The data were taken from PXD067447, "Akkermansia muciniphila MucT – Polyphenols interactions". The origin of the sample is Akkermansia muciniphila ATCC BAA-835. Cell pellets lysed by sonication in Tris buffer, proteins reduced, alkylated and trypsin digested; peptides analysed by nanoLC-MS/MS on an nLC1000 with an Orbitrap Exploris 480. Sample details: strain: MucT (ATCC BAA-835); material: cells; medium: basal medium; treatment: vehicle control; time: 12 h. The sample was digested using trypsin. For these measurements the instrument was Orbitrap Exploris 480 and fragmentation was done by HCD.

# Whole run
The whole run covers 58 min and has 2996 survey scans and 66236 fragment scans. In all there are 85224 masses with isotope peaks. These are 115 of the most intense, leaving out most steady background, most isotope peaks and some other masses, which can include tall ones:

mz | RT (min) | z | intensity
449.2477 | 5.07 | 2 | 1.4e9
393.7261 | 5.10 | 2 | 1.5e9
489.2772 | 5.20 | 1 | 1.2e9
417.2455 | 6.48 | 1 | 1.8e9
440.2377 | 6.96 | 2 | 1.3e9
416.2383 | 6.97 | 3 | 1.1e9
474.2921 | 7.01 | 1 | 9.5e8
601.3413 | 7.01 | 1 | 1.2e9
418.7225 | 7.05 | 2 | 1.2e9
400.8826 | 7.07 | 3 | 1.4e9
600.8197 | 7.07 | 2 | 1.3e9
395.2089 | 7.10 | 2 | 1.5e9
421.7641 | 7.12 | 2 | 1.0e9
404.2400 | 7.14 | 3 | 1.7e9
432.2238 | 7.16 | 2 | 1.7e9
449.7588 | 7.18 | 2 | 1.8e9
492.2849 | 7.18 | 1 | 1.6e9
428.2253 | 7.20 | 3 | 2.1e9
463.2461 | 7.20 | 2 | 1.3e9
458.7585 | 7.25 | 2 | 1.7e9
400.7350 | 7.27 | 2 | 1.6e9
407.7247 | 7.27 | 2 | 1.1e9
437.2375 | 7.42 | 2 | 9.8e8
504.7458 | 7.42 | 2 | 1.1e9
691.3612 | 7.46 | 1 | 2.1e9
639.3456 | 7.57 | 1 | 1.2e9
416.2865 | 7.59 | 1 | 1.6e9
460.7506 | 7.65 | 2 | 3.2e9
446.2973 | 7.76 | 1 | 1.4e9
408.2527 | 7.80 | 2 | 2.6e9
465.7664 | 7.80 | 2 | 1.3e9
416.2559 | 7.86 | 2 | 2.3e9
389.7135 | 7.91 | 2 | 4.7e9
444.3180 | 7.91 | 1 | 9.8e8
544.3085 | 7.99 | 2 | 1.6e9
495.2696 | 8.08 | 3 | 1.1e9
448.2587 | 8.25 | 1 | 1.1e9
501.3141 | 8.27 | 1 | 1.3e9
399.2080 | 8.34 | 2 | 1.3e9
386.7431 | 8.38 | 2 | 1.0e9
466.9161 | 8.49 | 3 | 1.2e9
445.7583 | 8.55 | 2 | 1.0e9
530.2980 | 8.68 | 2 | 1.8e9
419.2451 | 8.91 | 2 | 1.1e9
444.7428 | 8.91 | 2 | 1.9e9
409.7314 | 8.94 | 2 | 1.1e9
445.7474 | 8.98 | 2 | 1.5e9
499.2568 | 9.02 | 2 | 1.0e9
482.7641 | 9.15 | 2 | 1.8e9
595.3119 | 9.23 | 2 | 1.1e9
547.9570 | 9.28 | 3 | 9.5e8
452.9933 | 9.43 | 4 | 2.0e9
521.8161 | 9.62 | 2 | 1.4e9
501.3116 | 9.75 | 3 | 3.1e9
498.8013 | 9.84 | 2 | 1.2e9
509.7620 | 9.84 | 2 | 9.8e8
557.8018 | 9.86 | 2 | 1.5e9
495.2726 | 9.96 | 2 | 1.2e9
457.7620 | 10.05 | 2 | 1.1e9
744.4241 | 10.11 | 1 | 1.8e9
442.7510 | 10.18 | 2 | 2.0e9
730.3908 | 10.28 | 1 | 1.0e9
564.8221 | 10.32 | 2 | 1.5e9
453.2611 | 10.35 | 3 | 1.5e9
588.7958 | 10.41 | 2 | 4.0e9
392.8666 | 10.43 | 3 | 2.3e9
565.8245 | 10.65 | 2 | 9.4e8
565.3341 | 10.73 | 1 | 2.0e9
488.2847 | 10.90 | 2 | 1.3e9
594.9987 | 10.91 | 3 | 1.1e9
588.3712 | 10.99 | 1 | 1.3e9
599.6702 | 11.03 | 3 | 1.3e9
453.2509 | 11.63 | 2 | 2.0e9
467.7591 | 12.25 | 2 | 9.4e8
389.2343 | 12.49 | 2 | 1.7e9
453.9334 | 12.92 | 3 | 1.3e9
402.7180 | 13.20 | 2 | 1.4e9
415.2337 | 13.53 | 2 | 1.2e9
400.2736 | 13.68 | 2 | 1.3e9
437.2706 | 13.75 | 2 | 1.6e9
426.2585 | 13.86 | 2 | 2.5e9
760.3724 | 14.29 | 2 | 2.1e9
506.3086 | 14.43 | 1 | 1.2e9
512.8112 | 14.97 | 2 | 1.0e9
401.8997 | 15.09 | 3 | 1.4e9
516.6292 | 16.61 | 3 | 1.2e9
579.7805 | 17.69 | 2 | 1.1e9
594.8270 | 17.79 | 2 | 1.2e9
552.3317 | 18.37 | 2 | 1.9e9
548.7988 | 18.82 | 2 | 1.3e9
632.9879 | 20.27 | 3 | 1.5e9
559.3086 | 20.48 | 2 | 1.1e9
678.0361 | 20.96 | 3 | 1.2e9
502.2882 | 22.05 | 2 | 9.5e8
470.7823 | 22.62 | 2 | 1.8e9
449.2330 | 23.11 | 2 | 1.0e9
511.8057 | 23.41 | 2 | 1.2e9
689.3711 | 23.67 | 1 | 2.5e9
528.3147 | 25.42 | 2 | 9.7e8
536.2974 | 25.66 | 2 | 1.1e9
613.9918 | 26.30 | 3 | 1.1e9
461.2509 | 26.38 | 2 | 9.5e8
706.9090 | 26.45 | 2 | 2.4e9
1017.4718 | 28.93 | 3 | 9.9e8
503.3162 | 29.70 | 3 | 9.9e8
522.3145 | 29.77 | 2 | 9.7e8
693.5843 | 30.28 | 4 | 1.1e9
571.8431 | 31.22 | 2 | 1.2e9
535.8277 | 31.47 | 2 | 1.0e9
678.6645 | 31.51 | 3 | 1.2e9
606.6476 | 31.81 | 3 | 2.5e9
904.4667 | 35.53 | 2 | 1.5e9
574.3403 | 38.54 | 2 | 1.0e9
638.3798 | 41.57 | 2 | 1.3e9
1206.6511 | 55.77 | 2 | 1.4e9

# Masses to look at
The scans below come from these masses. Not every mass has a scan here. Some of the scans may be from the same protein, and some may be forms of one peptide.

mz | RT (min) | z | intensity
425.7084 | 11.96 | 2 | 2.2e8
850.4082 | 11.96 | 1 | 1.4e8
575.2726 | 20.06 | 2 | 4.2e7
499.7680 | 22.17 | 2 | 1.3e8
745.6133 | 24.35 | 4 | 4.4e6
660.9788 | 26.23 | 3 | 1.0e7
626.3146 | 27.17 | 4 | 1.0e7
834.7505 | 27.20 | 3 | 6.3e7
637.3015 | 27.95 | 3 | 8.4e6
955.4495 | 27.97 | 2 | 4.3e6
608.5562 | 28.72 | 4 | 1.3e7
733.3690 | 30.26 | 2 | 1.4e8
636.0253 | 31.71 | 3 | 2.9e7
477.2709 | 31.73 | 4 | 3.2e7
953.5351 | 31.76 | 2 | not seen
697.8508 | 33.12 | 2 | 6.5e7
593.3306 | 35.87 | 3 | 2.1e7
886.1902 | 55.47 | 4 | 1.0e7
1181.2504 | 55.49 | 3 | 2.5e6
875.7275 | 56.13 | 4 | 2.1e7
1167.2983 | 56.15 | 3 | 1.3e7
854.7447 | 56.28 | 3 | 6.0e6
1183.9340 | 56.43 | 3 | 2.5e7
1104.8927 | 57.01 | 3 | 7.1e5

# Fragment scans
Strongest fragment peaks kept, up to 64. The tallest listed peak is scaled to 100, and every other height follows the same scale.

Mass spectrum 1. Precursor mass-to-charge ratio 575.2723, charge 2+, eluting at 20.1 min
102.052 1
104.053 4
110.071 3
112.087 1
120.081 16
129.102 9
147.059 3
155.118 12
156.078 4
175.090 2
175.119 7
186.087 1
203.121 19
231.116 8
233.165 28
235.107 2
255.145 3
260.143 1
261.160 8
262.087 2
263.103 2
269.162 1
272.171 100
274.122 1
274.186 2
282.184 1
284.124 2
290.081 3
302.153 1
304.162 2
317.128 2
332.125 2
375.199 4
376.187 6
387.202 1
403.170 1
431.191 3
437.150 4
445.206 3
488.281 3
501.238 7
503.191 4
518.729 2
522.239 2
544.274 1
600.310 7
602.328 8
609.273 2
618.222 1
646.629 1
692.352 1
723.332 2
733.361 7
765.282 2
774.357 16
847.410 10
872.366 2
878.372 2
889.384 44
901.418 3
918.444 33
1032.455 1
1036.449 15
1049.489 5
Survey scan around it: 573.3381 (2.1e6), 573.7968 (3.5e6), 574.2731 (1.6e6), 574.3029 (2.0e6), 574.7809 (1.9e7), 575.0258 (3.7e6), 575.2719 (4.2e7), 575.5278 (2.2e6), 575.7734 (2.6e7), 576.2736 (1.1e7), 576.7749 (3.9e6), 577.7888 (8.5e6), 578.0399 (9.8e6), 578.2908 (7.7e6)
Ranked matches:
1. IFDC[+71.0371]VNDPR 0.90
Protein: Methylmalonyl-CoA carboxytransferase (Amuc_2034, B2UP73)
Marked peaks: y2 (272.17), y7 (889.38), a2 (233.17), y6 (774.36), imm(F) (120.08), y8 (1036.45), b2 (261.16), y4 (501.24), y1 (175.12), y5 (600.31), b3 (376.19), internal DC[+71.0371]VN (503.19), internal FDC[+71.0371] (437.15), internal DC[+71.0371] (290.08), y2-NH3 (255.15), b7 (878.37), y8++ (518.73), internal DC[+71.0371]-CO (262.09), internal FD-CO (235.11), internal FD (263.10), internal C[+71.0371]V (274.12), y3 (387.20), imm(R-NH3) (112.09)

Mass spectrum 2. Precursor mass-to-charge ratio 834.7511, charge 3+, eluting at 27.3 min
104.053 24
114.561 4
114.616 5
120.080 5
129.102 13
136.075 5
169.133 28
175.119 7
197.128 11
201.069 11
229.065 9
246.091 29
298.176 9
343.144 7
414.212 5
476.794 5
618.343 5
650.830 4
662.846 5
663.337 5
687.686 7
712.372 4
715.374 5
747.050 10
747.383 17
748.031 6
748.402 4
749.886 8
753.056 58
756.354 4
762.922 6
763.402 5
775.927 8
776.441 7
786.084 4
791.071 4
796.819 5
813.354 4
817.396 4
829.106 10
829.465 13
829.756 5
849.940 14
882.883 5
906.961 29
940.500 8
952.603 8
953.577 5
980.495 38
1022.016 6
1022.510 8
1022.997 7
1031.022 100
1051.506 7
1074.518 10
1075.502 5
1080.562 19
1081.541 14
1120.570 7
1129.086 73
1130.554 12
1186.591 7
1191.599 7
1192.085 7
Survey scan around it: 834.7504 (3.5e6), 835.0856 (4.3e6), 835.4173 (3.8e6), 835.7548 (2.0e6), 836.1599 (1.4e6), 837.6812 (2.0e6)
Ranked matches:
1. MNPVTFNC[+71.0371]TVLRDGHQSLAATR 0.40
Protein: Methylmalonyl-CoA carboxytransferase (Amuc_2034, B2UP73), if the peptide is right
Marked peaks: y18++ (1031.02), y20++ (1129.09), y20+++ (753.06), y17++ (980.50), y16++ (906.96), b2 (246.09), internal PV-CO (169.13), imm(M) (104.05), y19++ (1080.56), y15++ (849.94), internal PV (197.13), b2-NH3 (229.07), internal PVT (298.18), y9 (940.50), y18-NH3++ (1022.51), b3 (343.14), y20-NH3++ (1120.57), y1 (175.12), y14++ (762.92), y18-H2O++ (1022.02), imm(F) (120.08), y21+++ (791.07)

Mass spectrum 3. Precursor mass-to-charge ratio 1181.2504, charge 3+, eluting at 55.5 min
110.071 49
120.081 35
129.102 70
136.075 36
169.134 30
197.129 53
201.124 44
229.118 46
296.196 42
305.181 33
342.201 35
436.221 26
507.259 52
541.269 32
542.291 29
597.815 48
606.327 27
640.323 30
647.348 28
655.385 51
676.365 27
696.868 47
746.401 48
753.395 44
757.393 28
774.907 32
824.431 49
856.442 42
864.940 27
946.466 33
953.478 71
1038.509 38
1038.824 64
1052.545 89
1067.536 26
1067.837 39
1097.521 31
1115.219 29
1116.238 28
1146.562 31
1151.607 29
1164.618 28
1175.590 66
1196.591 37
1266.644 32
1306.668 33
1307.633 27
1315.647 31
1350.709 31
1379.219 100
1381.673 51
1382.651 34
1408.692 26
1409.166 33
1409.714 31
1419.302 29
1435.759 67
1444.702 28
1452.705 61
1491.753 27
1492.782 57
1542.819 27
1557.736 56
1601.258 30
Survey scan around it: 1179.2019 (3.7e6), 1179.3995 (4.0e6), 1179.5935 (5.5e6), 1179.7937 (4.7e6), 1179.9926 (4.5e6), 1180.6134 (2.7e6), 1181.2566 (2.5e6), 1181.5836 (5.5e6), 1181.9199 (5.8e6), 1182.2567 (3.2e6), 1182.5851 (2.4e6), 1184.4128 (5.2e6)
Ranked matches:
1. TPHMMLLRGQNIVGYTNYADDVVEAFVAMSAK 0.99
Protein: Methylmalonyl-CoA carboxytransferase (Amuc_2034, B2UP73)
Marked peaks: y10 (1052.55), y9 (953.48), y1-H2O (129.10), prec-NH3+++ (1175.59), y14 (1452.71), y5 (507.26), y13 (1381.67), imm(H) (110.07), b13++ (746.40), b12++ (696.87), y2-NH3 (201.12), y7 (753.40), b15++ (856.44), imm(Y) (136.08), imm(F) (120.08), y3 (305.18), y12 (1266.64), b14++ (774.91), b11++ (640.32), y11 (1151.61), y30+++ (1115.22), y6 (606.33), y4 (436.22)

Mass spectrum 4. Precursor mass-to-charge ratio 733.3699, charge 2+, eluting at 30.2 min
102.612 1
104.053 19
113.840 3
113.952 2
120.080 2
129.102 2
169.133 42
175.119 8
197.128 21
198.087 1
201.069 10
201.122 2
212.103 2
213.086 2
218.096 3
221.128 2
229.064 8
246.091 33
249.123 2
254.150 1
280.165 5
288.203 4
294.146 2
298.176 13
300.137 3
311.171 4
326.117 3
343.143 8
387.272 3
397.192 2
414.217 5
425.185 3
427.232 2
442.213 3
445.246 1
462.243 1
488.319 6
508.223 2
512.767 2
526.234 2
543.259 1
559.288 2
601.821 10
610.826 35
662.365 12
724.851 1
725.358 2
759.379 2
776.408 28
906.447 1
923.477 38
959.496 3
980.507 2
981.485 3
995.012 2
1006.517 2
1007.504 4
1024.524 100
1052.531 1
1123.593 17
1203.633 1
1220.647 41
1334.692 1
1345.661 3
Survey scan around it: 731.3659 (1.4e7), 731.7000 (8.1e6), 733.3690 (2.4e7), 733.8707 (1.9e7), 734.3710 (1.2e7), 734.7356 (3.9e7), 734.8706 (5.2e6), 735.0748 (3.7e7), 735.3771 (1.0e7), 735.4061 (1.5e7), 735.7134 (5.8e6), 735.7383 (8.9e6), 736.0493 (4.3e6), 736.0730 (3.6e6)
Ranked matches:
1. MNPVTFNC[+71.0371]TVLR 0.90
Protein: Methylmalonyl-CoA carboxytransferase (Amuc_2034, B2UP73)
Marked peaks: y8 (1024.52), internal PV-CO (169.13), y10 (1220.65), y7 (923.48), y10++ (610.83), b2 (246.09), y6 (776.41), internal PV (197.13), imm(M) (104.05), y9 (1123.59), internal PVT (298.18), y5 (662.37), y10-H2O++ (601.82), y1 (175.12), b2-NH3 (229.06), b3 (343.14), y4 (488.32), a4 (414.22), internal PVT-H2O (280.17), y2 (288.20), y8-NH3 (1007.50), internal NPV (311.17), a2 (218.10), b4 (442.21), b3-NH3 (326.12), y3 (387.27), b4-NH3 (425.19), b5-NH3 (526.23), internal TF-CO (221.13), y8++ (512.77), internal NP (212.10), prec-NH3++ 13C (725.36), y8-H2O (1006.52), y6-NH3 (759.38), imm(F) (120.08), internal PVTFN (559.29), internal TF (249.12), internal VT (201.12), internal PVTF (445.25), y11 (1334.69), y7-NH3 (906.45), y7++ (462.24), prec-NH3++ (724.85), b5 (543.26)

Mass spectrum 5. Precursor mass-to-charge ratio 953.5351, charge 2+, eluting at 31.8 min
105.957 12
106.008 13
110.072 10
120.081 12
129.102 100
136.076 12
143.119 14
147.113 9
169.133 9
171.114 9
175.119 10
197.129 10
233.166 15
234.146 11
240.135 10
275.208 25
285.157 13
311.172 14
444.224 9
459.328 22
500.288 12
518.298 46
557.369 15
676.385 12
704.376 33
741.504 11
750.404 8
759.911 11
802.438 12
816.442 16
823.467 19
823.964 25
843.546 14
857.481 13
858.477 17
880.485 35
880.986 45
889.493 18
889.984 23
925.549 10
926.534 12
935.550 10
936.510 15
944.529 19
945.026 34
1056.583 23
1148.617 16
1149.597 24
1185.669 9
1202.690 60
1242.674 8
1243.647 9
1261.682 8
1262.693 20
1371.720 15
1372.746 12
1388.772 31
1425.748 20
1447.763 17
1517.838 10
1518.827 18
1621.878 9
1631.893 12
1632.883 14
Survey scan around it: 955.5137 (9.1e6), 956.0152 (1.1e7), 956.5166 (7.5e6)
Ranked matches:
1. FLKEWPFDRLDALKK 0.99
Protein: Methylmalonyl-CoA carboxytransferase (Amuc_2034, B2UP73)
Marked peaks: y1-H2O (129.10), y10 (1202.69), b4 (518.30), b14++ 13C (880.99), b14++ (880.49), prec-NH3++ (945.03), b5 (704.38), y11 (1388.77), y2 (275.21), y13++ 13C (823.96), y4 (459.33), prec-H2O++ (944.53), y13++ (823.47), b11 (1447.76), b13++ (816.44), y11-NH3 (1371.72), a2 (233.17), y7 (843.55), a5 (676.39), b4-H2O (500.29), imm(F) (120.08), y12 (1517.84), y10-NH3 (1185.67), internal KEW (444.22), y1 (147.11), y12-H2O++ (750.40)

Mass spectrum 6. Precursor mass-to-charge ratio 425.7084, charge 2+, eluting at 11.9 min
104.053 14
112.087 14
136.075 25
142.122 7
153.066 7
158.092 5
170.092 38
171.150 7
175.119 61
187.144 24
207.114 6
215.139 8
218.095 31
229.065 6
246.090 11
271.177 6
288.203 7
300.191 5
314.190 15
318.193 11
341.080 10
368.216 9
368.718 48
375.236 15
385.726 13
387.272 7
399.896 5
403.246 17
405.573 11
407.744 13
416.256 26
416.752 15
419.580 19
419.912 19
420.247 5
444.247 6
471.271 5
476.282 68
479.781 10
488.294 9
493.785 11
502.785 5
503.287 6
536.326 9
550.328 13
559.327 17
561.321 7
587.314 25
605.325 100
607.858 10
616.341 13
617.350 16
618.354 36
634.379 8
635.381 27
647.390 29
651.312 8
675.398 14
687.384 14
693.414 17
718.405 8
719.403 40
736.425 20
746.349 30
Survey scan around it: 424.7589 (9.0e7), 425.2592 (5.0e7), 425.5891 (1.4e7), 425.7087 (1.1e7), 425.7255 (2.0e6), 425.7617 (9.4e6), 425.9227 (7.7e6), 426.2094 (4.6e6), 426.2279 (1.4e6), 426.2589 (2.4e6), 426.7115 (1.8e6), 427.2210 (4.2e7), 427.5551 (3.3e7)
Ranked matches:
1. NMETSIR 0.99
Protein: Methylmalonyl-CoA carboxytransferase (Amuc_2034, B2UP73)
Marked peaks: y5 (605.33), y4 (476.28), y1 (175.12), a2 (218.10), y5-H2O (587.31), y3 (375.24), imm(R-NH3) (112.09), imm(M) (104.05), b2 (246.09), y2 (288.20), b2-NH3 (229.07), y2-NH3 (271.18), y1-NH3 (158.09)

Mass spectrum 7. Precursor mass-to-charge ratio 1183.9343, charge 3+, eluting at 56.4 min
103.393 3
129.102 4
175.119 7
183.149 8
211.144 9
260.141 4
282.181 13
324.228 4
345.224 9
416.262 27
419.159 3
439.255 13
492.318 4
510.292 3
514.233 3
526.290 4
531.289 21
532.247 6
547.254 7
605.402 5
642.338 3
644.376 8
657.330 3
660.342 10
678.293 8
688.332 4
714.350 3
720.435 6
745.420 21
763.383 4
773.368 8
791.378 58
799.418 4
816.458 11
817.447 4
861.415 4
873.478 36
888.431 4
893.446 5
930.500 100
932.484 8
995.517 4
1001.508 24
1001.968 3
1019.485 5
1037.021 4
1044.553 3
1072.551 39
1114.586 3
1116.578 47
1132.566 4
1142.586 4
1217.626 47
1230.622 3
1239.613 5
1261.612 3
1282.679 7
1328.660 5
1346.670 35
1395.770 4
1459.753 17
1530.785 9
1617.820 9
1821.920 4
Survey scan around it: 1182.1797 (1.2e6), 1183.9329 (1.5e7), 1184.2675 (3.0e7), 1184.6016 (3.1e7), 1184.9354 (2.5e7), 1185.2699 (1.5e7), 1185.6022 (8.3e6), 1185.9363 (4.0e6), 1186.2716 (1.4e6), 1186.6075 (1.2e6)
Ranked matches:
1. MKTADMLPIAPILDSMGFSALETWGGATIDAGLR 0.99
Protein: Methylmalonyl-CoA carboxytransferase (Amuc_2034, B2UP73)
Marked peaks: y10 (930.50), b7 (791.38), y11 (1116.58), y12 (1217.63), b10 (1072.55), y9 (873.48), y13 (1346.67), y4 (416.26), b9 (1001.51), y7 (745.42), y5 (531.29), y14 (1459.75), internal PIA (282.18), internal PILD (439.26), y8 (816.46), internal LP (211.14), y16 (1617.82), y3 (345.22), y15 (1530.79), y6 (644.38), b7-H2O (773.37), internal LP-CO (183.15), b6 (678.29), b5 (547.25), b12 (1282.68), y1 (175.12), b17++ (893.45), internal PIAPIL (605.40), y13-H2O (1328.66), y24++ (1239.61), a7 (763.38), internal PILDS (526.29), internal PIAPI (492.32), internal LPI (324.23), b15++ (799.42), b2 (260.14), b20-H2O++ (1037.02), y18 (1821.92), b13 (1395.77), b8 (888.43), y24-H2O++ (1230.62), internal TADM (419.16), a10 (1044.55), internal PILDSM (657.33)

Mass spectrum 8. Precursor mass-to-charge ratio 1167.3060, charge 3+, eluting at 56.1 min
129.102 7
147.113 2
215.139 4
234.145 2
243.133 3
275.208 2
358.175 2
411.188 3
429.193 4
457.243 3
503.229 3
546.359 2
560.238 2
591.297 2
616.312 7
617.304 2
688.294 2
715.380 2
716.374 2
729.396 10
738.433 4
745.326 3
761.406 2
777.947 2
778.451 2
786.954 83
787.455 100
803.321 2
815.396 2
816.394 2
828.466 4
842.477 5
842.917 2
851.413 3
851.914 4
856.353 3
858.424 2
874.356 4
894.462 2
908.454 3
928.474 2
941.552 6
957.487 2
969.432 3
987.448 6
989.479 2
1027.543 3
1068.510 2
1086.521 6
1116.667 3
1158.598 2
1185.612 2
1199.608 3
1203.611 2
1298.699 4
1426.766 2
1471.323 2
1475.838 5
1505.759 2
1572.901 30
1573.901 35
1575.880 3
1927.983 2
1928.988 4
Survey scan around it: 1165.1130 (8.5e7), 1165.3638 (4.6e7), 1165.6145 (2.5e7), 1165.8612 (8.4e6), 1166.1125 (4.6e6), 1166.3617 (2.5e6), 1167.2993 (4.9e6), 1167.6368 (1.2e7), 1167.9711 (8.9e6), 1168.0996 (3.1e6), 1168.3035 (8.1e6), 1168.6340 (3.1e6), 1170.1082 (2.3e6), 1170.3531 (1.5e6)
Ranked matches:
1. ELADMGADAIVIKDMAGLIPPYVTQELVSALKK 0.85
2. ELADMGADAIVIKDMAGLIPPYVTNELVTALKK 0.05
Another sequence also explains some of the peaks.
Protein: Methylmalonyl-CoA carboxytransferase (Amuc_2034, B2UP73)
Marked peaks for the leading candidate: y14++ 13C (787.46), y14++ (786.95), y14 13C (1573.90), y14 (1572.90), y1-H2O (129.10), b10 (987.45), b11 (1086.52), y13 (1475.84), b9 (874.36), a2 (215.14), b17++ 13C (851.91), b19 13C (1928.99), b4 (429.19), y13++ (738.43), b4-H2O (411.19), b12 (1199.61), b17++ (851.41), b2 (243.13), internal PPYV (457.24), y10 (1116.67), b9-H2O (856.35), b10-H2O (969.43), b19 (1927.98), y2 (275.21), b11-H2O (1068.51), b8 (803.32), b5 (560.24), b7 (688.29), y14-NH3++ (778.45), y5 (546.36), y1 (147.11), y14-H2O++ (777.95), internal PPY (358.18)

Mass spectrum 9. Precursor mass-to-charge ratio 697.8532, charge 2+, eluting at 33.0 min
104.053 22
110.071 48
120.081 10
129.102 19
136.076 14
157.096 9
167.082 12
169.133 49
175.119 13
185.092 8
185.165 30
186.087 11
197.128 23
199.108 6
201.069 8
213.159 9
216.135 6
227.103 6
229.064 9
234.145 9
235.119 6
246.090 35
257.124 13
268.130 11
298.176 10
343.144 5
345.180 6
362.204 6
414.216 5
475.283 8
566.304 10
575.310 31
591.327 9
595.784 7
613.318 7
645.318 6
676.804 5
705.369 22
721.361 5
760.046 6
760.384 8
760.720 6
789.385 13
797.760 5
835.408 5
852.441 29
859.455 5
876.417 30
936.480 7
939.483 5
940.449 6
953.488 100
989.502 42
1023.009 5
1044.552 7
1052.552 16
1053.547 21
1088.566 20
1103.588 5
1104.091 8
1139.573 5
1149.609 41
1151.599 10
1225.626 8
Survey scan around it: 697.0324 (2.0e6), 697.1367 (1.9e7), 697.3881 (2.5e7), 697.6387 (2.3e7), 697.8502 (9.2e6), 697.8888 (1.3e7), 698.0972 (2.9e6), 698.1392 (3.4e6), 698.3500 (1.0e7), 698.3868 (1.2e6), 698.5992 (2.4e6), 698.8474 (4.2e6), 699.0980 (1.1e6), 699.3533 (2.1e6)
Relative to scan 4, the neutral mass is about 71.03 Da lighter. Recurring here: that scan's b2, b3 and y1. Moved by the same mass: that scan's y5 to 591.33, y6 to 705.37, y7 to 852.44, y8 to 953.49, y9 to 1052.55.
Ranked matches:
1. MNPVTFNCTVLR 0.99
Protein: Methylmalonyl-CoA carboxytransferase (Amuc_2034, B2UP73)
Marked peaks: y8 (953.49), y10 (1149.61), b2 (246.09), y10++ (575.31), y7 (852.44), imm(M) (104.05), y6 (705.37), y9 13C (1053.55), y9 (1052.55), y1 (175.12), internal PVT (298.18), y10-H2O++ (566.30), imm(F) (120.08), y5 (591.33), b2-NH3 (229.06), b3 (343.14), y7-NH3 (835.41)
Further peaks fit a co-eluting peptide: PSTPEPHEQWYVLHVLSGQENSVR/4 at m/z 698.10, with b2 (185.09), y7 (789.39), y8 (876.42), y9 (989.50), y10 (1088.57), y11 (1225.63)

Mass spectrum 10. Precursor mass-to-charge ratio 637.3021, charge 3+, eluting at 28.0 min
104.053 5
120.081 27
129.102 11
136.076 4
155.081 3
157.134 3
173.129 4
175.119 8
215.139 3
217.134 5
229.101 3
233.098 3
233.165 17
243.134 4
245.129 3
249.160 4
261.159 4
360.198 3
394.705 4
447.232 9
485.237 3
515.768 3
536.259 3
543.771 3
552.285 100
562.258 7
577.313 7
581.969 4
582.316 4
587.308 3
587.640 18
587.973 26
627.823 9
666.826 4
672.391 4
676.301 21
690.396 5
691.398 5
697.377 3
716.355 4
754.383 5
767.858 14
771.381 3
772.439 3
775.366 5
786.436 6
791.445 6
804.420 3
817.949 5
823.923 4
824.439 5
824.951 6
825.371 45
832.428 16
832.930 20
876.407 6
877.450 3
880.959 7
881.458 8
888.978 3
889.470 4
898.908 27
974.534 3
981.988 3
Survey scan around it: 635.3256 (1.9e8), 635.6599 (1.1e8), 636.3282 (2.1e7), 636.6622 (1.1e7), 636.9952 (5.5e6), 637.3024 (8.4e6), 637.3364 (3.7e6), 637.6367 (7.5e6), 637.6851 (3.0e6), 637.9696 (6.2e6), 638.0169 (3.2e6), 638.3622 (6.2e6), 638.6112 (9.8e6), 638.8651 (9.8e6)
Against scan 1, the neutral mass is about 760.35 Da heavier. Recurring here: that scan's b2 and y1. Moved by the same mass, divided by the ion's charge: scan 1's y8++ to 898.91 (y15++ here).
Ranked matches:
1. IFDCVNDPRNMETSIR 0.90
Protein: Methylmalonyl-CoA carboxytransferase (Amuc_2034, B2UP73)
Marked peaks: y9++ (552.29), y14++ (825.37), y15++ (898.91), imm(F) (120.08), a2 (233.17), y13++ (767.86), y1 (175.12), imm(M) (104.05), y11++ (666.83), y12++ (716.36), b2 (261.16), y9-NH3++ (543.77), y5-H2O (587.31)

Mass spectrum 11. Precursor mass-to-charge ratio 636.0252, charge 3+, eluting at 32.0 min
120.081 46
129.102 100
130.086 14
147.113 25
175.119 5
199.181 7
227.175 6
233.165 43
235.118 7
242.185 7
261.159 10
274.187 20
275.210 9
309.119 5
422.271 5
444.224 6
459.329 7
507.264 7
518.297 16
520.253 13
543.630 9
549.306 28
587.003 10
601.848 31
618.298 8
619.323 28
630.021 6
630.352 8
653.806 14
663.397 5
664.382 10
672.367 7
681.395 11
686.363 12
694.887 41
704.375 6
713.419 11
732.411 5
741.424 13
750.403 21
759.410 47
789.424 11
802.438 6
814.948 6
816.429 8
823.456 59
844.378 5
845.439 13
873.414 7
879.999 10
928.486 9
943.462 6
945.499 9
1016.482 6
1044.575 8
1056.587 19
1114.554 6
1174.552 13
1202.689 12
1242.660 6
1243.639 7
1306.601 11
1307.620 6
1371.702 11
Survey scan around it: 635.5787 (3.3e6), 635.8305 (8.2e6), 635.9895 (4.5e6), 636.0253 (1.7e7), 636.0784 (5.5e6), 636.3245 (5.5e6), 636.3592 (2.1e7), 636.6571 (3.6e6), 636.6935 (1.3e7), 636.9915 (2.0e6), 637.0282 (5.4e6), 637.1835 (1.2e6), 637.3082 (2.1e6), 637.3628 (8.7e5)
The same neutral mass as scan 5, in a different charge state and at about the same time. Recurring here: scan 5's b4, b5, b13++, y1, y2, y4, y10 and y13++.
Ranked matches:
1. FLKEWPFDRLDALKK 0.99
Protein: Methylmalonyl-CoA carboxytransferase (Amuc_2034, B2UP73)
Marked peaks: y1-H2O (129.10), y13++ (823.46), y12++ (759.41), imm(F) (120.08), a2 (233.17), y11++ (694.89), y10++ (601.85), y13+++ (549.31), y1 (147.11), y12-H2O++ (750.40), b4 (518.30), y1-NH3 (130.09), b5-H2O (686.36), y10 (1202.69), b2 (261.16), y14+++ (587.00), y14++ (880.00), y2 (275.21), prec-NH3+++ (630.35), b13++ (816.43), internal LK (242.19), y4 (459.33), y13-NH3++ (814.95), b5 (704.38), prec-H2O+++ (630.02), internal KEW (444.22), y7++ (422.27)
Further peaks fit a co-eluting peptide: DTSLRVPSGCTGIVMDVR/3 at m/z 635.99, with y1 (175.12), y2 (274.19), y4 (520.25), y5 (619.32), b6 (672.37), y6 (732.41), y7 (789.42), b10 (1016.48), b12 (1174.55)

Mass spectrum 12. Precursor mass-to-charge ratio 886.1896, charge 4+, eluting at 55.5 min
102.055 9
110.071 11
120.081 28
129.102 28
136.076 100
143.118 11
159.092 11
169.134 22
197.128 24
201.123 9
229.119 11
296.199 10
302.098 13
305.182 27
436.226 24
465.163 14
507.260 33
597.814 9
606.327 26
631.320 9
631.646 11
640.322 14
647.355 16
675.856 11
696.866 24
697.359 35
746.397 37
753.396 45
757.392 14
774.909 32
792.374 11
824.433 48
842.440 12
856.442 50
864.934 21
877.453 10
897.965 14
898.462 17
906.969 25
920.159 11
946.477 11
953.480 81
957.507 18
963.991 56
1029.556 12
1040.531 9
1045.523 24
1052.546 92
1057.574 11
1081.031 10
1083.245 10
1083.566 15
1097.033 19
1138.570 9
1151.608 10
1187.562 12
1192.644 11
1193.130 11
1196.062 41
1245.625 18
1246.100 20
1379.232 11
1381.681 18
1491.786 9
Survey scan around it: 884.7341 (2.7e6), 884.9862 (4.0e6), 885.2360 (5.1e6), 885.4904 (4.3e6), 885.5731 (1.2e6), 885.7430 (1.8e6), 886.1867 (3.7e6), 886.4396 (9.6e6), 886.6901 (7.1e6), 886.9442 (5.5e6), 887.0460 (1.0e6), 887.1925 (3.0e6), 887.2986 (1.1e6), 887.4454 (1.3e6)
Same neutral mass as scan 3, at another charge and at about the same time. Recurring here: scan 3's y4, y5, y6, y7, y9, y10, y11 and y13.
Ranked matches:
1. TPHMMLLRGQNIVGYTNYADDVVEAFVAMSAK 0.99
Protein: Methylmalonyl-CoA carboxytransferase (Amuc_2034, B2UP73)
Marked peaks: imm(Y) (136.08), y10 (1052.55), y9 (953.48), b17++ (963.99), b15++ (856.44), y8 (824.43), y7 (753.40), b21++ (1196.06), b13++ (746.40), b18+++ (697.36), y5 (507.26), b14++ (774.91), imm(F) (120.08), y1-H2O (129.10), y3 (305.18), y6 (606.33), b16++ (906.97), y4 (436.23), b18++ (1045.52), b12++ (696.87), y13 (1381.68), b16-NH3++ (898.46), b16-H2O++ (897.97), internal YADD (465.16), b11++ (640.32), internal ADD (302.10), b21-NH3++ (1187.56), imm(H) (110.07), internal VE (229.12), y11 (1151.61), b19++ (1081.03), b11-H2O++ (631.32), b13 (1491.79), y2-NH3 (201.12), b20++ (1138.57), imm(E) (102.06)

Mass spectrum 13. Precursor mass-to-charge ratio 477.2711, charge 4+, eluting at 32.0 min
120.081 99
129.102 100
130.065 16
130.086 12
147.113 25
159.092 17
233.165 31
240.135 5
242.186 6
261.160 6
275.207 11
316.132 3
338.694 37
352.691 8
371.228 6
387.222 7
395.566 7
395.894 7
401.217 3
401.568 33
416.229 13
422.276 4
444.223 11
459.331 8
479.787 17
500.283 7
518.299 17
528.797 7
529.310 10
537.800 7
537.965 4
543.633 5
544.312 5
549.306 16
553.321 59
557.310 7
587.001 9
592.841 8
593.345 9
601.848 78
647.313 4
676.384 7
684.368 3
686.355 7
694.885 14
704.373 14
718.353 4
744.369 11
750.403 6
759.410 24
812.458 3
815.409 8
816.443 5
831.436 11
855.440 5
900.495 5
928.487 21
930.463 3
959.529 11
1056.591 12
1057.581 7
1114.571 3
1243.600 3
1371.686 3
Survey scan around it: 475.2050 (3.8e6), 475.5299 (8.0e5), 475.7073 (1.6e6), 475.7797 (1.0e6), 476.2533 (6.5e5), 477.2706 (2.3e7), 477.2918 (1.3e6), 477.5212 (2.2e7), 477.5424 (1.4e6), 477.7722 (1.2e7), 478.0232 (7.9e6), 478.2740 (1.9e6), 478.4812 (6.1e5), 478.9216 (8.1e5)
The same neutral mass as scan 5, at another charge and at about the same time. Shared peaks include that scan's b4, b5, b13++, y1, y2 and y4.
Ranked matches:
1. FLKEWPFDRLDALKK 0.99
Protein: Methylmalonyl-CoA carboxytransferase (Amuc_2034, B2UP73)
Marked peaks: y1-H2O (129.10), imm(F) (120.08), y10++ (601.85), y9++ (553.32), y10+++ (401.57), a2 (233.17), y1 (147.11), y12++ (759.41), imm(W) (159.09), b4 (518.30), y8++ (479.79), y13+++ (549.31), y11++ (694.89), b5 (704.37), y1-NH3 (130.09), internal PFDRLD (744.37), internal KEW (444.22), y2 (275.21), y14+++ (587.00), y10-H2O++ 13C (593.35), b5++ (352.69), y4 (459.33), y10-H2O++ (592.84), internal LKEW (557.31), a5 (676.38), b4-H2O (500.28), y12-H2O++ (750.40), internal LK (242.19), b2 (261.16), internal LKE (371.23), b13++ (816.44), y9-H2O++ (544.31), y7++ (422.28), b6++ (401.22)

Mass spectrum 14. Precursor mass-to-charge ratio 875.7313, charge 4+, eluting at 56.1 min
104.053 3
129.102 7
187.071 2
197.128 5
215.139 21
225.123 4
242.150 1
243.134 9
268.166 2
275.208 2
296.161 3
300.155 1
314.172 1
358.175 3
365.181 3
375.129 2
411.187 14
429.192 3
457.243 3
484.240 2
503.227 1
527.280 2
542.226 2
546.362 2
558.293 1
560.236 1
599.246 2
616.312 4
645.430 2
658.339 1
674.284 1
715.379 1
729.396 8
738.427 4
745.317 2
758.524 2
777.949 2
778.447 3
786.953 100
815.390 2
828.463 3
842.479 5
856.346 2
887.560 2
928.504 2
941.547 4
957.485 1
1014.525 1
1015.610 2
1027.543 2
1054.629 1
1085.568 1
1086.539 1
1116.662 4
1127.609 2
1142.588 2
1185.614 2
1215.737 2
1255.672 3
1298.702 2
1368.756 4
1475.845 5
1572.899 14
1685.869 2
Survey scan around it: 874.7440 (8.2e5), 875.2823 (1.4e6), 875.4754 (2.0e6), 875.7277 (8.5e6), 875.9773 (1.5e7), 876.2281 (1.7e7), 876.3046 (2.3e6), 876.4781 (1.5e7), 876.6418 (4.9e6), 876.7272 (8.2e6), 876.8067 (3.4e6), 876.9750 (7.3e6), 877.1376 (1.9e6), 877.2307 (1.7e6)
Same neutral mass as scan 8, in a different charge state and at about the same time. The peaks in common include that scan's b5, y2, y5, y10, y13, y13++, y14 and y14++.
Ranked matches:
1. ELADMGADAIVIKDMAGLIPPYVTQELVSALKK 0.90
Protein: Methylmalonyl-CoA carboxytransferase (Amuc_2034, B2UP73)
Marked peaks: y14++ (786.95), a2 (215.14), b4-H2O (411.19), y14 (1572.90), b2 (243.13), y1-H2O (129.10), y13 (1475.85), y10 (1116.66), y13++ (738.43), b2-H2O (225.12), b3-H2O (296.16), internal PPYV (457.24), y14-NH3++ (778.45), internal PPY (358.18), imm(M) (104.05), y14-H2O++ (777.95), internal AD (187.07), b6-H2O (599.25), y5 (546.36), y11 (1215.74), y8 (887.56), y9 (1015.61), y6 (645.43), b9-H2O (856.35), b5-H2O (542.23), y2 (275.21), internal LAD (300.16), b3 (314.17), b5 (560.24), internal AGL (242.15), internal PPYVT (558.29)

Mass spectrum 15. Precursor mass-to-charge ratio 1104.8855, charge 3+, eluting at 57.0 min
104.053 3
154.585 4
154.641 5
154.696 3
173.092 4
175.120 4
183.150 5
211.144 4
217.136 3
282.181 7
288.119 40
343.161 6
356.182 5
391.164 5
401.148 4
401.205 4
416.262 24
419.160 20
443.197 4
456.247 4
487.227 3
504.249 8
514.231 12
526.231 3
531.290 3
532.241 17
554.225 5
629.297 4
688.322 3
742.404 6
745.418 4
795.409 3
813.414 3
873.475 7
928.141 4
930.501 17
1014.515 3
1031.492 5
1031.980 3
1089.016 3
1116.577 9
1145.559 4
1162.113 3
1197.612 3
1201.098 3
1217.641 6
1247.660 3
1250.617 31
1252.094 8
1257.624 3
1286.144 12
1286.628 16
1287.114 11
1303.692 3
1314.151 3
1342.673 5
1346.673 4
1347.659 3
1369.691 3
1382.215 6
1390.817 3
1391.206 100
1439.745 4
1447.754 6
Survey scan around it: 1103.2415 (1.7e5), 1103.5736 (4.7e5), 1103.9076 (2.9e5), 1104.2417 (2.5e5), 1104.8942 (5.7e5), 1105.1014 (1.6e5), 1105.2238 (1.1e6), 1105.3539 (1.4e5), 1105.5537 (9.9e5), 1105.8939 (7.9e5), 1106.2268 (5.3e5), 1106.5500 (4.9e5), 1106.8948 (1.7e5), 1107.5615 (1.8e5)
Against scan 7, this peptide measures about 237.15 Da lighter. Shared peaks include scan 7's y1, y4, y5, y7, y9, y10, y11 and y12.
Ranked matches:
1. TADMLPIAPILDSMGFSALETWGGATIDAGLR plus a sodium ion in place of a proton (+21.982 Da), site not determined 0.90
Protein: Methylmalonyl-CoA carboxytransferase (Amuc_2034, B2UP73)
Marked peaks: y27++ (1391.21), b3 (288.12), y24++ (1250.62), y4 (416.26), b4 (419.16), y10 (930.50), b5 (532.24), y25++ (1286.14), b5-H2O (514.23), y11 (1116.58), a5 (504.25), internal PIA (282.18), y9 (873.48), y12 (1217.64), y27-H2O++ (1382.22), y28++ (1447.75), internal LP-CO (183.15), y20++ (1031.49), y26++ (1342.67), a4 (391.16), y22++ (1145.56), b6 (629.30), internal LP (211.14), b2 (173.09), y7 (745.42), b4-H2O (401.15), internal ATID (401.21), y1 (175.12), b8-H2O (795.41), b8 (813.41), y21++ (1089.02), y5 (531.29), imm(M) (104.05)

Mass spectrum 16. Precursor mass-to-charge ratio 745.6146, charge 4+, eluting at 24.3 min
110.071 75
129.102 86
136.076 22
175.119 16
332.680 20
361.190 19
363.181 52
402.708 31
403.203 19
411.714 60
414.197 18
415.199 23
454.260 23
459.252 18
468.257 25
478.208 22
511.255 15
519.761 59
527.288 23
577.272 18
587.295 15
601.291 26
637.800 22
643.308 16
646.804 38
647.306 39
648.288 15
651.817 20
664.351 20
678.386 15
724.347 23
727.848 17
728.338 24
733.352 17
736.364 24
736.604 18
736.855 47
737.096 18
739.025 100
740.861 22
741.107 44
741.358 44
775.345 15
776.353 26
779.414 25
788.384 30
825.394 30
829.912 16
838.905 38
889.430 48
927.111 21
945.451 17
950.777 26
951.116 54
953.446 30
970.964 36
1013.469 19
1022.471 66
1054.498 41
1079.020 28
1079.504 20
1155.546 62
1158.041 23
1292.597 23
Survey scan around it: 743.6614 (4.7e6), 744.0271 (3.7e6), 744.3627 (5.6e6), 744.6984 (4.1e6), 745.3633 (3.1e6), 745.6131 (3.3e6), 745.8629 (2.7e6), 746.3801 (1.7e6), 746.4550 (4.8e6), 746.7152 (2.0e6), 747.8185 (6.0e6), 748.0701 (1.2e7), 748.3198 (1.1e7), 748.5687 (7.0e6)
Ranked matches:
1. KAGAQAHGTICYTTSPVHTTQTFVDMGR with an M+1 precursor 0.99
Protein: Methylmalonyl-CoA carboxytransferase (Amuc_2034, B2UP73)
Marked peaks: imm(H) (110.07), y18++ (1022.47), y10 (1155.55), b9++ (411.71), b11++ (519.76), y27+++ 13C (951.12), y3 (363.18), y16++ (889.43), b15-H2O++ (736.86), prec-NH3++++ 13C (741.36), prec-NH3++++ (741.11), y9 (1054.50), y11++ 13C (647.31), y15++ (838.91), y11++ (646.80), y17++ (970.96), b9-H2O++ (402.71), y8 (953.45), y7 (825.39), y14++ (788.38), y19++ (1079.02), b12++ (601.29), y27+++ (950.78), b10++ (468.26), y21++ (1158.04), y11 (1292.60), y6 (724.35), b6 (527.29), y11-H2O++ (637.80), y4 (478.21), prec-H2O++++ (740.86), imm(Y) (136.08), y26+++ (927.11), b7++ (332.68), b13++ (651.82), b7 (664.35), y18-H2O++ (1013.47), b9-NH3++ (403.20), b8++ (361.19), y5 (577.27), b10-H2O++ (459.25), y1 (175.12), b13-NH3++ (643.31)

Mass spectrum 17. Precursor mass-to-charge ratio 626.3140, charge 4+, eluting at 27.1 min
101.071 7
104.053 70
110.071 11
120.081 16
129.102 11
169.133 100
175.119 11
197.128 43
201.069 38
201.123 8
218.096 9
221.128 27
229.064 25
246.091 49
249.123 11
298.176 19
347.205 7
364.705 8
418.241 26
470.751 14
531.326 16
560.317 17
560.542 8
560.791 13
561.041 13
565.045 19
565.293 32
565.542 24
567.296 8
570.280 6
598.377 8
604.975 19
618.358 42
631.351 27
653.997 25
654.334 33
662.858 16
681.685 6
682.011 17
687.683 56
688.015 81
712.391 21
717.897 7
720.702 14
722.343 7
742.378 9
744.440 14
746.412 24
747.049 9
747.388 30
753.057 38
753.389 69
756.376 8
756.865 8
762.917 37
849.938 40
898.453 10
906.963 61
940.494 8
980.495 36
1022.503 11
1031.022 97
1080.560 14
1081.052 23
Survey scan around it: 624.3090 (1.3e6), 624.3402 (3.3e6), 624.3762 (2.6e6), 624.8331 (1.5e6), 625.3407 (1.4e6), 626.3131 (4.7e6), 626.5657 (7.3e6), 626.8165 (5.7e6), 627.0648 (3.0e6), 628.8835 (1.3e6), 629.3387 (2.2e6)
Compared with scan 4, this peptide measures about 1036.50 Da heavier. The peaks in common include scan 4's b2 and y1. Shifted by that mass, divided by the ion's charge: scan 4's y7++ to 980.50 (y17++ here), y8++ to 1031.02 (y18++ here).
Ranked matches:
1. MNPVTFNC[+71.0371]TVLRDGHQSLAATR 0.90
Protein: Methylmalonyl-CoA carboxytransferase (Amuc_2034, B2UP73)
Marked peaks: internal PV-CO (169.13), y18++ (1031.02), y18+++ 13C (688.02), imm(M) (104.05), y20+++ 13C (753.39), y16++ (906.96), y18+++ (687.68), b2 (246.09), internal PV (197.13), y6 (618.36), y15++ (849.94), y20+++ (753.06), y14++ (762.92), y17++ (980.50), y17+++ 13C (654.33), y20++++ 13C (565.29), internal TF-CO (221.13), y4 (418.24), b2-NH3 (229.06), y17+++ (654.00), y20++++ 13C2 (565.54), y7 (746.41), y13++ (712.39), y16+++ (604.98), internal PVT (298.18), y20++++ (565.05), imm(F) (120.08), y5 (531.33), y12++ (662.86), y9++ (470.75), y19+++ (720.70), y19++ (1080.56), internal TF (249.12), y1 (175.12), y18-NH3++ (1022.50), imm(H) (110.07), y16-NH3++ (898.45), a2 (218.10), y7-H2O++ (364.71), internal VT (201.12), y9 (940.49), y3 (347.21), imm(Q) (101.07)

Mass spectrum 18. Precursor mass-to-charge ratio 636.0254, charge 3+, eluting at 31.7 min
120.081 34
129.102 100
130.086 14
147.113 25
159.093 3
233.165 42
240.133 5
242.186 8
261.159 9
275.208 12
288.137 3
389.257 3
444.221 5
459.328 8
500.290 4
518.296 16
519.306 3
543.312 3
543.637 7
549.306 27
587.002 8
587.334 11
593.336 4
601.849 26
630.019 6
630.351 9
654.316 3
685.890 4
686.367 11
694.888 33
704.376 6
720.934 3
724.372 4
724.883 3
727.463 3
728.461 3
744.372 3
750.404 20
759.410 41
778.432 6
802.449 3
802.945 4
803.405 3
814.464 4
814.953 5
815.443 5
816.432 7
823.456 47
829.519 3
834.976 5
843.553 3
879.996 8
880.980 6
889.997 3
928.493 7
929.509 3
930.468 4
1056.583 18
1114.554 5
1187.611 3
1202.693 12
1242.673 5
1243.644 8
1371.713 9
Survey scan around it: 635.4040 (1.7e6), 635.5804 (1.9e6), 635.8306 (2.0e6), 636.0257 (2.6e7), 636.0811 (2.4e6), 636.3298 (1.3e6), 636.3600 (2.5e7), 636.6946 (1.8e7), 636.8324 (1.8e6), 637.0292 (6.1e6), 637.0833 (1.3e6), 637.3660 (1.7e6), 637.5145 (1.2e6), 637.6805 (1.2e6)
Same precursor as scan 11 and at about the same time. Shared peaks include scan 11's y10, y10++, y11++, y12++, y13++, y13+++, y14++ and y14+++.
Ranked matches:
1. FLKEWPFDRLDALKK 0.99
Protein: Methylmalonyl-CoA carboxytransferase (Amuc_2034, B2UP73)
Marked peaks: y1-H2O (129.10), y13++ (823.46), a2 (233.17), y12++ (759.41), imm(F) (120.08), y11++ (694.89), y13+++ (549.31), y10++ (601.85), y1 (147.11), y12-H2O++ (750.40), b4 (518.30), y1-NH3 (130.09), y2 (275.21), y10 (1202.69), y14+++ 13C (587.33), b5-H2O (686.37), b2 (261.16), prec-NH3+++ (630.35), y14+++ (587.00), y4 (459.33), y14++ (880.00), internal LK (242.19), b13++ (816.43), prec-H2O+++ (630.02), b5 (704.38), internal KEW (444.22), b11++ (724.37), b4-H2O (500.29), y10-NH3++ (593.34), imm(W) (159.09), internal PFDRLD (744.37), b3 (389.26)

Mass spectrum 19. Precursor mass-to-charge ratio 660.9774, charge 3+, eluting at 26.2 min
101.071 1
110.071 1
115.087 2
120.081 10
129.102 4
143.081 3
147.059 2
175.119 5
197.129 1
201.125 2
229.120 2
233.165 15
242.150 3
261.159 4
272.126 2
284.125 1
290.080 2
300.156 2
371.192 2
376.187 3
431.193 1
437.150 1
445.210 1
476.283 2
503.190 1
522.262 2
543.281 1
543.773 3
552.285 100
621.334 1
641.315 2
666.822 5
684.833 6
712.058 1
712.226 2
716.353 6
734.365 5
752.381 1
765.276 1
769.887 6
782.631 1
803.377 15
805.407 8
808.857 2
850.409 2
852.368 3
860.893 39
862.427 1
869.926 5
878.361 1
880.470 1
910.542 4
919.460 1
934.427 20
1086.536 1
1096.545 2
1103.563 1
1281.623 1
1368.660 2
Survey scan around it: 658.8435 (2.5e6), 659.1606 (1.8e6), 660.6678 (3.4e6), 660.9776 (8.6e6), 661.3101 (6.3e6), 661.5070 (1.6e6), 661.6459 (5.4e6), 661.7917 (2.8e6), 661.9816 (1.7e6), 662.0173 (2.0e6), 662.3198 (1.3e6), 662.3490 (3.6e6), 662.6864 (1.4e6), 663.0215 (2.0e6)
Relative to scan 10, this peptide measures about 71.03 Da heavier. Shared peaks include scan 10's b2, y1, y9++, y11++ and y12++. Moved by the same mass, divided by the ion's charge: that scan's y13++ to 803.38, y14++ to 860.89, y15++ to 934.43.
Ranked matches:
1. IFDC[+71.0371]VNDPRNMETSIR 0.90
Protein: Methylmalonyl-CoA carboxytransferase (Amuc_2034, B2UP73)
Marked peaks: y9++ (552.29), y14++ (860.89), y15++ (934.43), y13++ (803.38), a2 (233.17), imm(F) (120.08), y12++ (716.35), y11++ (666.82), y1 (175.12), b2 (261.16), y9-NH3++ (543.77), b3 (376.19), y4 (476.28), y7 (850.41), internal SI (201.13), internal DC[+71.0371] (290.08), y9 (1103.56), internal FDC[+71.0371] (437.15), y9-NH3 (1086.54), internal DC[+71.0371]VN (503.19), y9-H2O++ (543.28)

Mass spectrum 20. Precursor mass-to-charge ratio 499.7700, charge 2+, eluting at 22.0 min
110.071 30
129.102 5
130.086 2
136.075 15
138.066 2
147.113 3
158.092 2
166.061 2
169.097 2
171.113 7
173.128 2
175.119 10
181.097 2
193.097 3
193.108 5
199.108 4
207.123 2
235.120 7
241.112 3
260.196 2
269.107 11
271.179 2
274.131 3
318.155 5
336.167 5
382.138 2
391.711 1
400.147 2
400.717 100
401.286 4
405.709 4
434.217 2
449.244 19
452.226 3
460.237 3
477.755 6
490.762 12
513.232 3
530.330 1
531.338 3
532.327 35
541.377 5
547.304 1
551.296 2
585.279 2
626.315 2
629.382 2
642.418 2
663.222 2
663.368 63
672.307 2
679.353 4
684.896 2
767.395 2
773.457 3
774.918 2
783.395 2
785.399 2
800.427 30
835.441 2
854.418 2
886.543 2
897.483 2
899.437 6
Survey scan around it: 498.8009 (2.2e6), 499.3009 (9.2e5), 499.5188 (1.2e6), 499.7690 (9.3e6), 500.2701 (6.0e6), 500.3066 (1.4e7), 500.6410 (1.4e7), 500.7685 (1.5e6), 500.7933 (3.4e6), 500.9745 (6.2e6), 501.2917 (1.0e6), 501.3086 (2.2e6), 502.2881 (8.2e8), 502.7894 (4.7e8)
Ranked matches:
1. TPHMMLLR 0.99
Protein: Methylmalonyl-CoA carboxytransferase (Amuc_2034, B2UP73)
Marked peaks: y6++ (400.72), y5 (663.37), y4 (532.33), y6 (800.43), imm(H) (110.07), y7++ (449.24), prec-H2O++ (490.76), internal HM (269.11), y1 (175.12), internal PH (235.12), a2 (171.11), b3-H2O (318.16), b3 (336.17), y3 (401.29), b2 (199.11), internal HMML (513.23), internal HM-CO (241.11), y2-NH3 (271.18), y1-NH3 (158.09), y7 (897.48), internal HMM (400.15), internal PH-CO (207.12), y6-NH3 (783.40), b2-H2O (181.10)

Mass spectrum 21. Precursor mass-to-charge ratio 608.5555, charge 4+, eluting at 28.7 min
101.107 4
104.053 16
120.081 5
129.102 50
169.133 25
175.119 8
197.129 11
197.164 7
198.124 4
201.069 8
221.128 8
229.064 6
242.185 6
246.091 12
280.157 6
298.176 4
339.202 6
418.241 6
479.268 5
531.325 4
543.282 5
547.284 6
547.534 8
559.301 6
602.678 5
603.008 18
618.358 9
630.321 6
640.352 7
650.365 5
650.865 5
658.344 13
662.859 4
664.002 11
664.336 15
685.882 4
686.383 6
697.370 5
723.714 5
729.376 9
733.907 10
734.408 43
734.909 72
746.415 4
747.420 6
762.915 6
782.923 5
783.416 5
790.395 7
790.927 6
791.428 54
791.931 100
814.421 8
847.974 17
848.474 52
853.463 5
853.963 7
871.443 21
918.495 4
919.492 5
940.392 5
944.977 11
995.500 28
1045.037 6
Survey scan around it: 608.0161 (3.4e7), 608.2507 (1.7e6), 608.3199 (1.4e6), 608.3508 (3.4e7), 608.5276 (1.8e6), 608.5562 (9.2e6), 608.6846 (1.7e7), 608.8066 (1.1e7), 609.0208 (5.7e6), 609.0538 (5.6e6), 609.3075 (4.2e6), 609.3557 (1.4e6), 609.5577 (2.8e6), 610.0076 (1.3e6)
Relative to scan 17, the neutral mass is about 71.03 Da lighter. The peaks in common include scan 17's b2, y1, y4, y5, y6, y7, y12++ and y14++. Shifted by that mass, divided by the ion's charge: scan 17's y15++ to 814.42, y16++ to 871.44, y17++ to 944.98, y17+++ to 630.32, y18++ to 995.50.
Ranked matches:
1. MNPVTFNCTVLRDGHQSLAATR 0.99
Protein: Methylmalonyl-CoA carboxytransferase (Amuc_2034, B2UP73)
Marked peaks: y18++ (995.50), y16++ (871.44), imm(M) (104.05), y18+++ 13C (664.34), b2 (246.09), y18+++ (664.00), y17++ (944.98), y6 (618.36), y20+++ (729.38), y15++ (814.42), y20++++ 13C (547.53), y1 (175.12), b2-NH3 (229.06), y14++ (762.92), y19++ (1045.04), y20++++ (547.28), y17+++ (630.32), y4 (418.24), imm(F) (120.08), y15+++ (543.28), y7 (746.42), y12++ (662.86), internal PVT (298.18), y5 (531.33)

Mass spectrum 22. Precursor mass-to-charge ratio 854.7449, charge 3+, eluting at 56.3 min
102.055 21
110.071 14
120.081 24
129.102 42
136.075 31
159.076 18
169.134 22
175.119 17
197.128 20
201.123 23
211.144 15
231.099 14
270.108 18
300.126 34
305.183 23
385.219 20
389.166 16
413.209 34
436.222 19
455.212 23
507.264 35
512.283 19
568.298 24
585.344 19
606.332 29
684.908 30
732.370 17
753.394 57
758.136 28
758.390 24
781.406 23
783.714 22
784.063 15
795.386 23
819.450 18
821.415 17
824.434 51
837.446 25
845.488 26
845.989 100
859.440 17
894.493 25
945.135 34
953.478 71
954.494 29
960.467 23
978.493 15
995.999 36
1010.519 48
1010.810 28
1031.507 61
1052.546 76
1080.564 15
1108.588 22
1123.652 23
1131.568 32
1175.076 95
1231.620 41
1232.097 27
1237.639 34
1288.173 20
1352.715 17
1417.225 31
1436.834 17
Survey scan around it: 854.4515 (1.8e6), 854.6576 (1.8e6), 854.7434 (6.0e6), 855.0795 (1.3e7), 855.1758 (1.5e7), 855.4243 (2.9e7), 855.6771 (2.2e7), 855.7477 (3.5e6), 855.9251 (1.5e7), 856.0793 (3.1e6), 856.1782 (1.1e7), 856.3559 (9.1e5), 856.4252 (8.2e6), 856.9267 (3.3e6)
Against scan 12, the neutral mass is about 979.52 Da lighter. Shared peaks include that scan's y3, y4, y5, y6, y7, y8, y9 and y10. Moved by the same mass: that scan's b13 to 512.28 (b5 here).
Ranked matches:
1. GQNIVGYTNYADDVVEAFVAMSAK 0.99
Protein: Methylmalonyl-CoA carboxytransferase (Amuc_2034, B2UP73)
Marked peaks: y10 (1052.55), y9 (953.48), y7 (753.39), y8 (824.43), y1-H2O (129.10), y5 (507.26), b4 (413.21), b3 (300.13), imm(Y) (136.08), y6 (606.33), imm(F) (120.08), y3 (305.18), y2-NH3 (201.12), imm(E) (102.06), a4 (385.22), b5 (512.28), y4 (436.22), b7 (732.37)

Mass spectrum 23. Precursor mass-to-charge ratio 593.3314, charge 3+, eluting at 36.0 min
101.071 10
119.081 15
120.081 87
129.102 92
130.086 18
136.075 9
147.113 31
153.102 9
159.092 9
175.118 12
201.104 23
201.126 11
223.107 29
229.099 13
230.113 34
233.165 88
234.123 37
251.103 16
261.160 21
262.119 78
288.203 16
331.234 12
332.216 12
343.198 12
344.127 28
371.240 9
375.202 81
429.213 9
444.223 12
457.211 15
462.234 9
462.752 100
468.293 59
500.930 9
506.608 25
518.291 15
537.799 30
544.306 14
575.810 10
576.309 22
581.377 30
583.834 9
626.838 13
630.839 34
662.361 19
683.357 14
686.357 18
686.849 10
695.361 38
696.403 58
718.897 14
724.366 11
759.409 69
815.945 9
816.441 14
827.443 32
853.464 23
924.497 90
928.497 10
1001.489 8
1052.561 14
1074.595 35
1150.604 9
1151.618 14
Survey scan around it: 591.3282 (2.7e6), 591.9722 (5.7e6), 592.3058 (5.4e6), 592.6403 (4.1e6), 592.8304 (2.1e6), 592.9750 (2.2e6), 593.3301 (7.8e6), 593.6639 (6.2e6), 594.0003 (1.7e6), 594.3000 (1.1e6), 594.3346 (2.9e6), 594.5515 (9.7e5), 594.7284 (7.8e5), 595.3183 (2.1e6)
Relative to scan 11, this peptide measures about 128.08 Da lighter. Shared peaks include scan 11's b2 and y1. Moved by the same mass, divided by the ion's charge: that scan's y10 to 1074.60 (y9 here), y10++ to 537.80 (y9++ here), y11++ to 630.84 (y10++ here), y12++ to 695.36 (y11++ here), y13++ to 759.41 (y12++ here).
Ranked matches:
1. FLKEWPFDRLDALK 0.90
Protein: Methylmalonyl-CoA carboxytransferase (Amuc_2034, B2UP73)
Marked peaks: y1-H2O (129.10), a2 (233.17), imm(F) (120.08), y12++ (759.41), y11++ (695.36), y9 (1074.60), y10++ (630.84), y1 (147.11), y9++ (537.80), y12+++ (506.61), b2 (261.16), y1-NH3 (130.09), y13++ 13C (816.44), y13+++ (544.31), y3 (331.23), internal KEW (444.22), b11++ (724.37), y11-NH3++ (686.85), b3-H2O (371.24), imm(W) (159.09), y13++ (815.95)
Further peaks fit a co-eluting peptide: FLPMDLPPVR/2 at m/z 592.83, with y1 (175.12), y4 (468.29), y5 (581.38), y6 (696.40), y7 (827.44), y8 (924.50)

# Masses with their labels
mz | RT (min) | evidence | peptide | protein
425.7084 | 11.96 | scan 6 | NMETSIR | Methylmalonyl-CoA carboxytransferase (B2UP73)
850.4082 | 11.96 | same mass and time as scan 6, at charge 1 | NMETSIR | Methylmalonyl-CoA carboxytransferase (B2UP73)
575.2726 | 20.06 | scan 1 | IFDC[+71.0371]VNDPR | Methylmalonyl-CoA carboxytransferase (B2UP73)
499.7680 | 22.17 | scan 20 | TPHMMLLR | Methylmalonyl-CoA carboxytransferase (B2UP73)
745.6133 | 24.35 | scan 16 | KAGAQAHGTICYTTSPVHTTQTFVDMGR with an M+1 precursor | Methylmalonyl-CoA carboxytransferase (B2UP73)
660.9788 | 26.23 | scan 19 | IFDC[+71.0371]VNDPRNMETSIR | Methylmalonyl-CoA carboxytransferase (B2UP73)
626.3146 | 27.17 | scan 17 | MNPVTFNC[+71.0371]TVLRDGHQSLAATR | Methylmalonyl-CoA carboxytransferase (B2UP73)
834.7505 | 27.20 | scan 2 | MNPVTFNC[+71.0371]TVLRDGHQSLAATR (only a guess) | Methylmalonyl-CoA carboxytransferase (B2UP73), if the peptide is right
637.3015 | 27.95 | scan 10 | IFDCVNDPRNMETSIR | Methylmalonyl-CoA carboxytransferase (B2UP73)
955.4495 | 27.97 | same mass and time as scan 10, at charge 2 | IFDCVNDPRNMETSIR | Methylmalonyl-CoA carboxytransferase (B2UP73)
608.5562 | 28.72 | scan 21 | MNPVTFNCTVLRDGHQSLAATR | Methylmalonyl-CoA carboxytransferase (B2UP73)
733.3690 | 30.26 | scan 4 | MNPVTFNC[+71.0371]TVLR | Methylmalonyl-CoA carboxytransferase (B2UP73)
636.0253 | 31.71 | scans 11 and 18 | FLKEWPFDRLDALKK | Methylmalonyl-CoA carboxytransferase (B2UP73)
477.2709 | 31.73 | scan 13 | FLKEWPFDRLDALKK | Methylmalonyl-CoA carboxytransferase (B2UP73)
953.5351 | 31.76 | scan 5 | FLKEWPFDRLDALKK | Methylmalonyl-CoA carboxytransferase (B2UP73)
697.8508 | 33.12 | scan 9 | MNPVTFNCTVLR | Methylmalonyl-CoA carboxytransferase (B2UP73)
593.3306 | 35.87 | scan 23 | FLKEWPFDRLDALK | Methylmalonyl-CoA carboxytransferase (B2UP73)
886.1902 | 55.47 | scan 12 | TPHMMLLRGQNIVGYTNYADDVVEAFVAMSAK | Methylmalonyl-CoA carboxytransferase (B2UP73)
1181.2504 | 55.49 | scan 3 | TPHMMLLRGQNIVGYTNYADDVVEAFVAMSAK | Methylmalonyl-CoA carboxytransferase (B2UP73)
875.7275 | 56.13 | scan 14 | ELADMGADAIVIKDMAGLIPPYVTQELVSALKK | Methylmalonyl-CoA carboxytransferase (B2UP73)
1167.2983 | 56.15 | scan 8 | ELADMGADAIVIKDMAGLIPPYVTQELVSALKK | Methylmalonyl-CoA carboxytransferase (B2UP73)
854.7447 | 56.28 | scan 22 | GQNIVGYTNYADDVVEAFVAMSAK | Methylmalonyl-CoA carboxytransferase (B2UP73)
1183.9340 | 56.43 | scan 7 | MKTADMLPIAPILDSMGFSALETWGGATIDAGLR | Methylmalonyl-CoA carboxytransferase (B2UP73)
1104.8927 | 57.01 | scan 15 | TADMLPIAPILDSMGFSALETWGGATIDAGLR with a sodium ion in place of a proton (+21.982 Da) (unlocalised) | Methylmalonyl-CoA carboxytransferase (B2UP73)

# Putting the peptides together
- Scans 1, 3, 4, 5, 6, 7, 8, 9, 10, 11, 12, 13, 14, 15, 16, 17, 18, 19, 20, 21, 22 and 23: 14 peptides of Methylmalonyl-CoA carboxytransferase (Amuc_2034, B2UP73). These scans cover residues 1-71, 76-107, 115-130 and 134-194 of its 507 residues. Scan 2 may belong here too.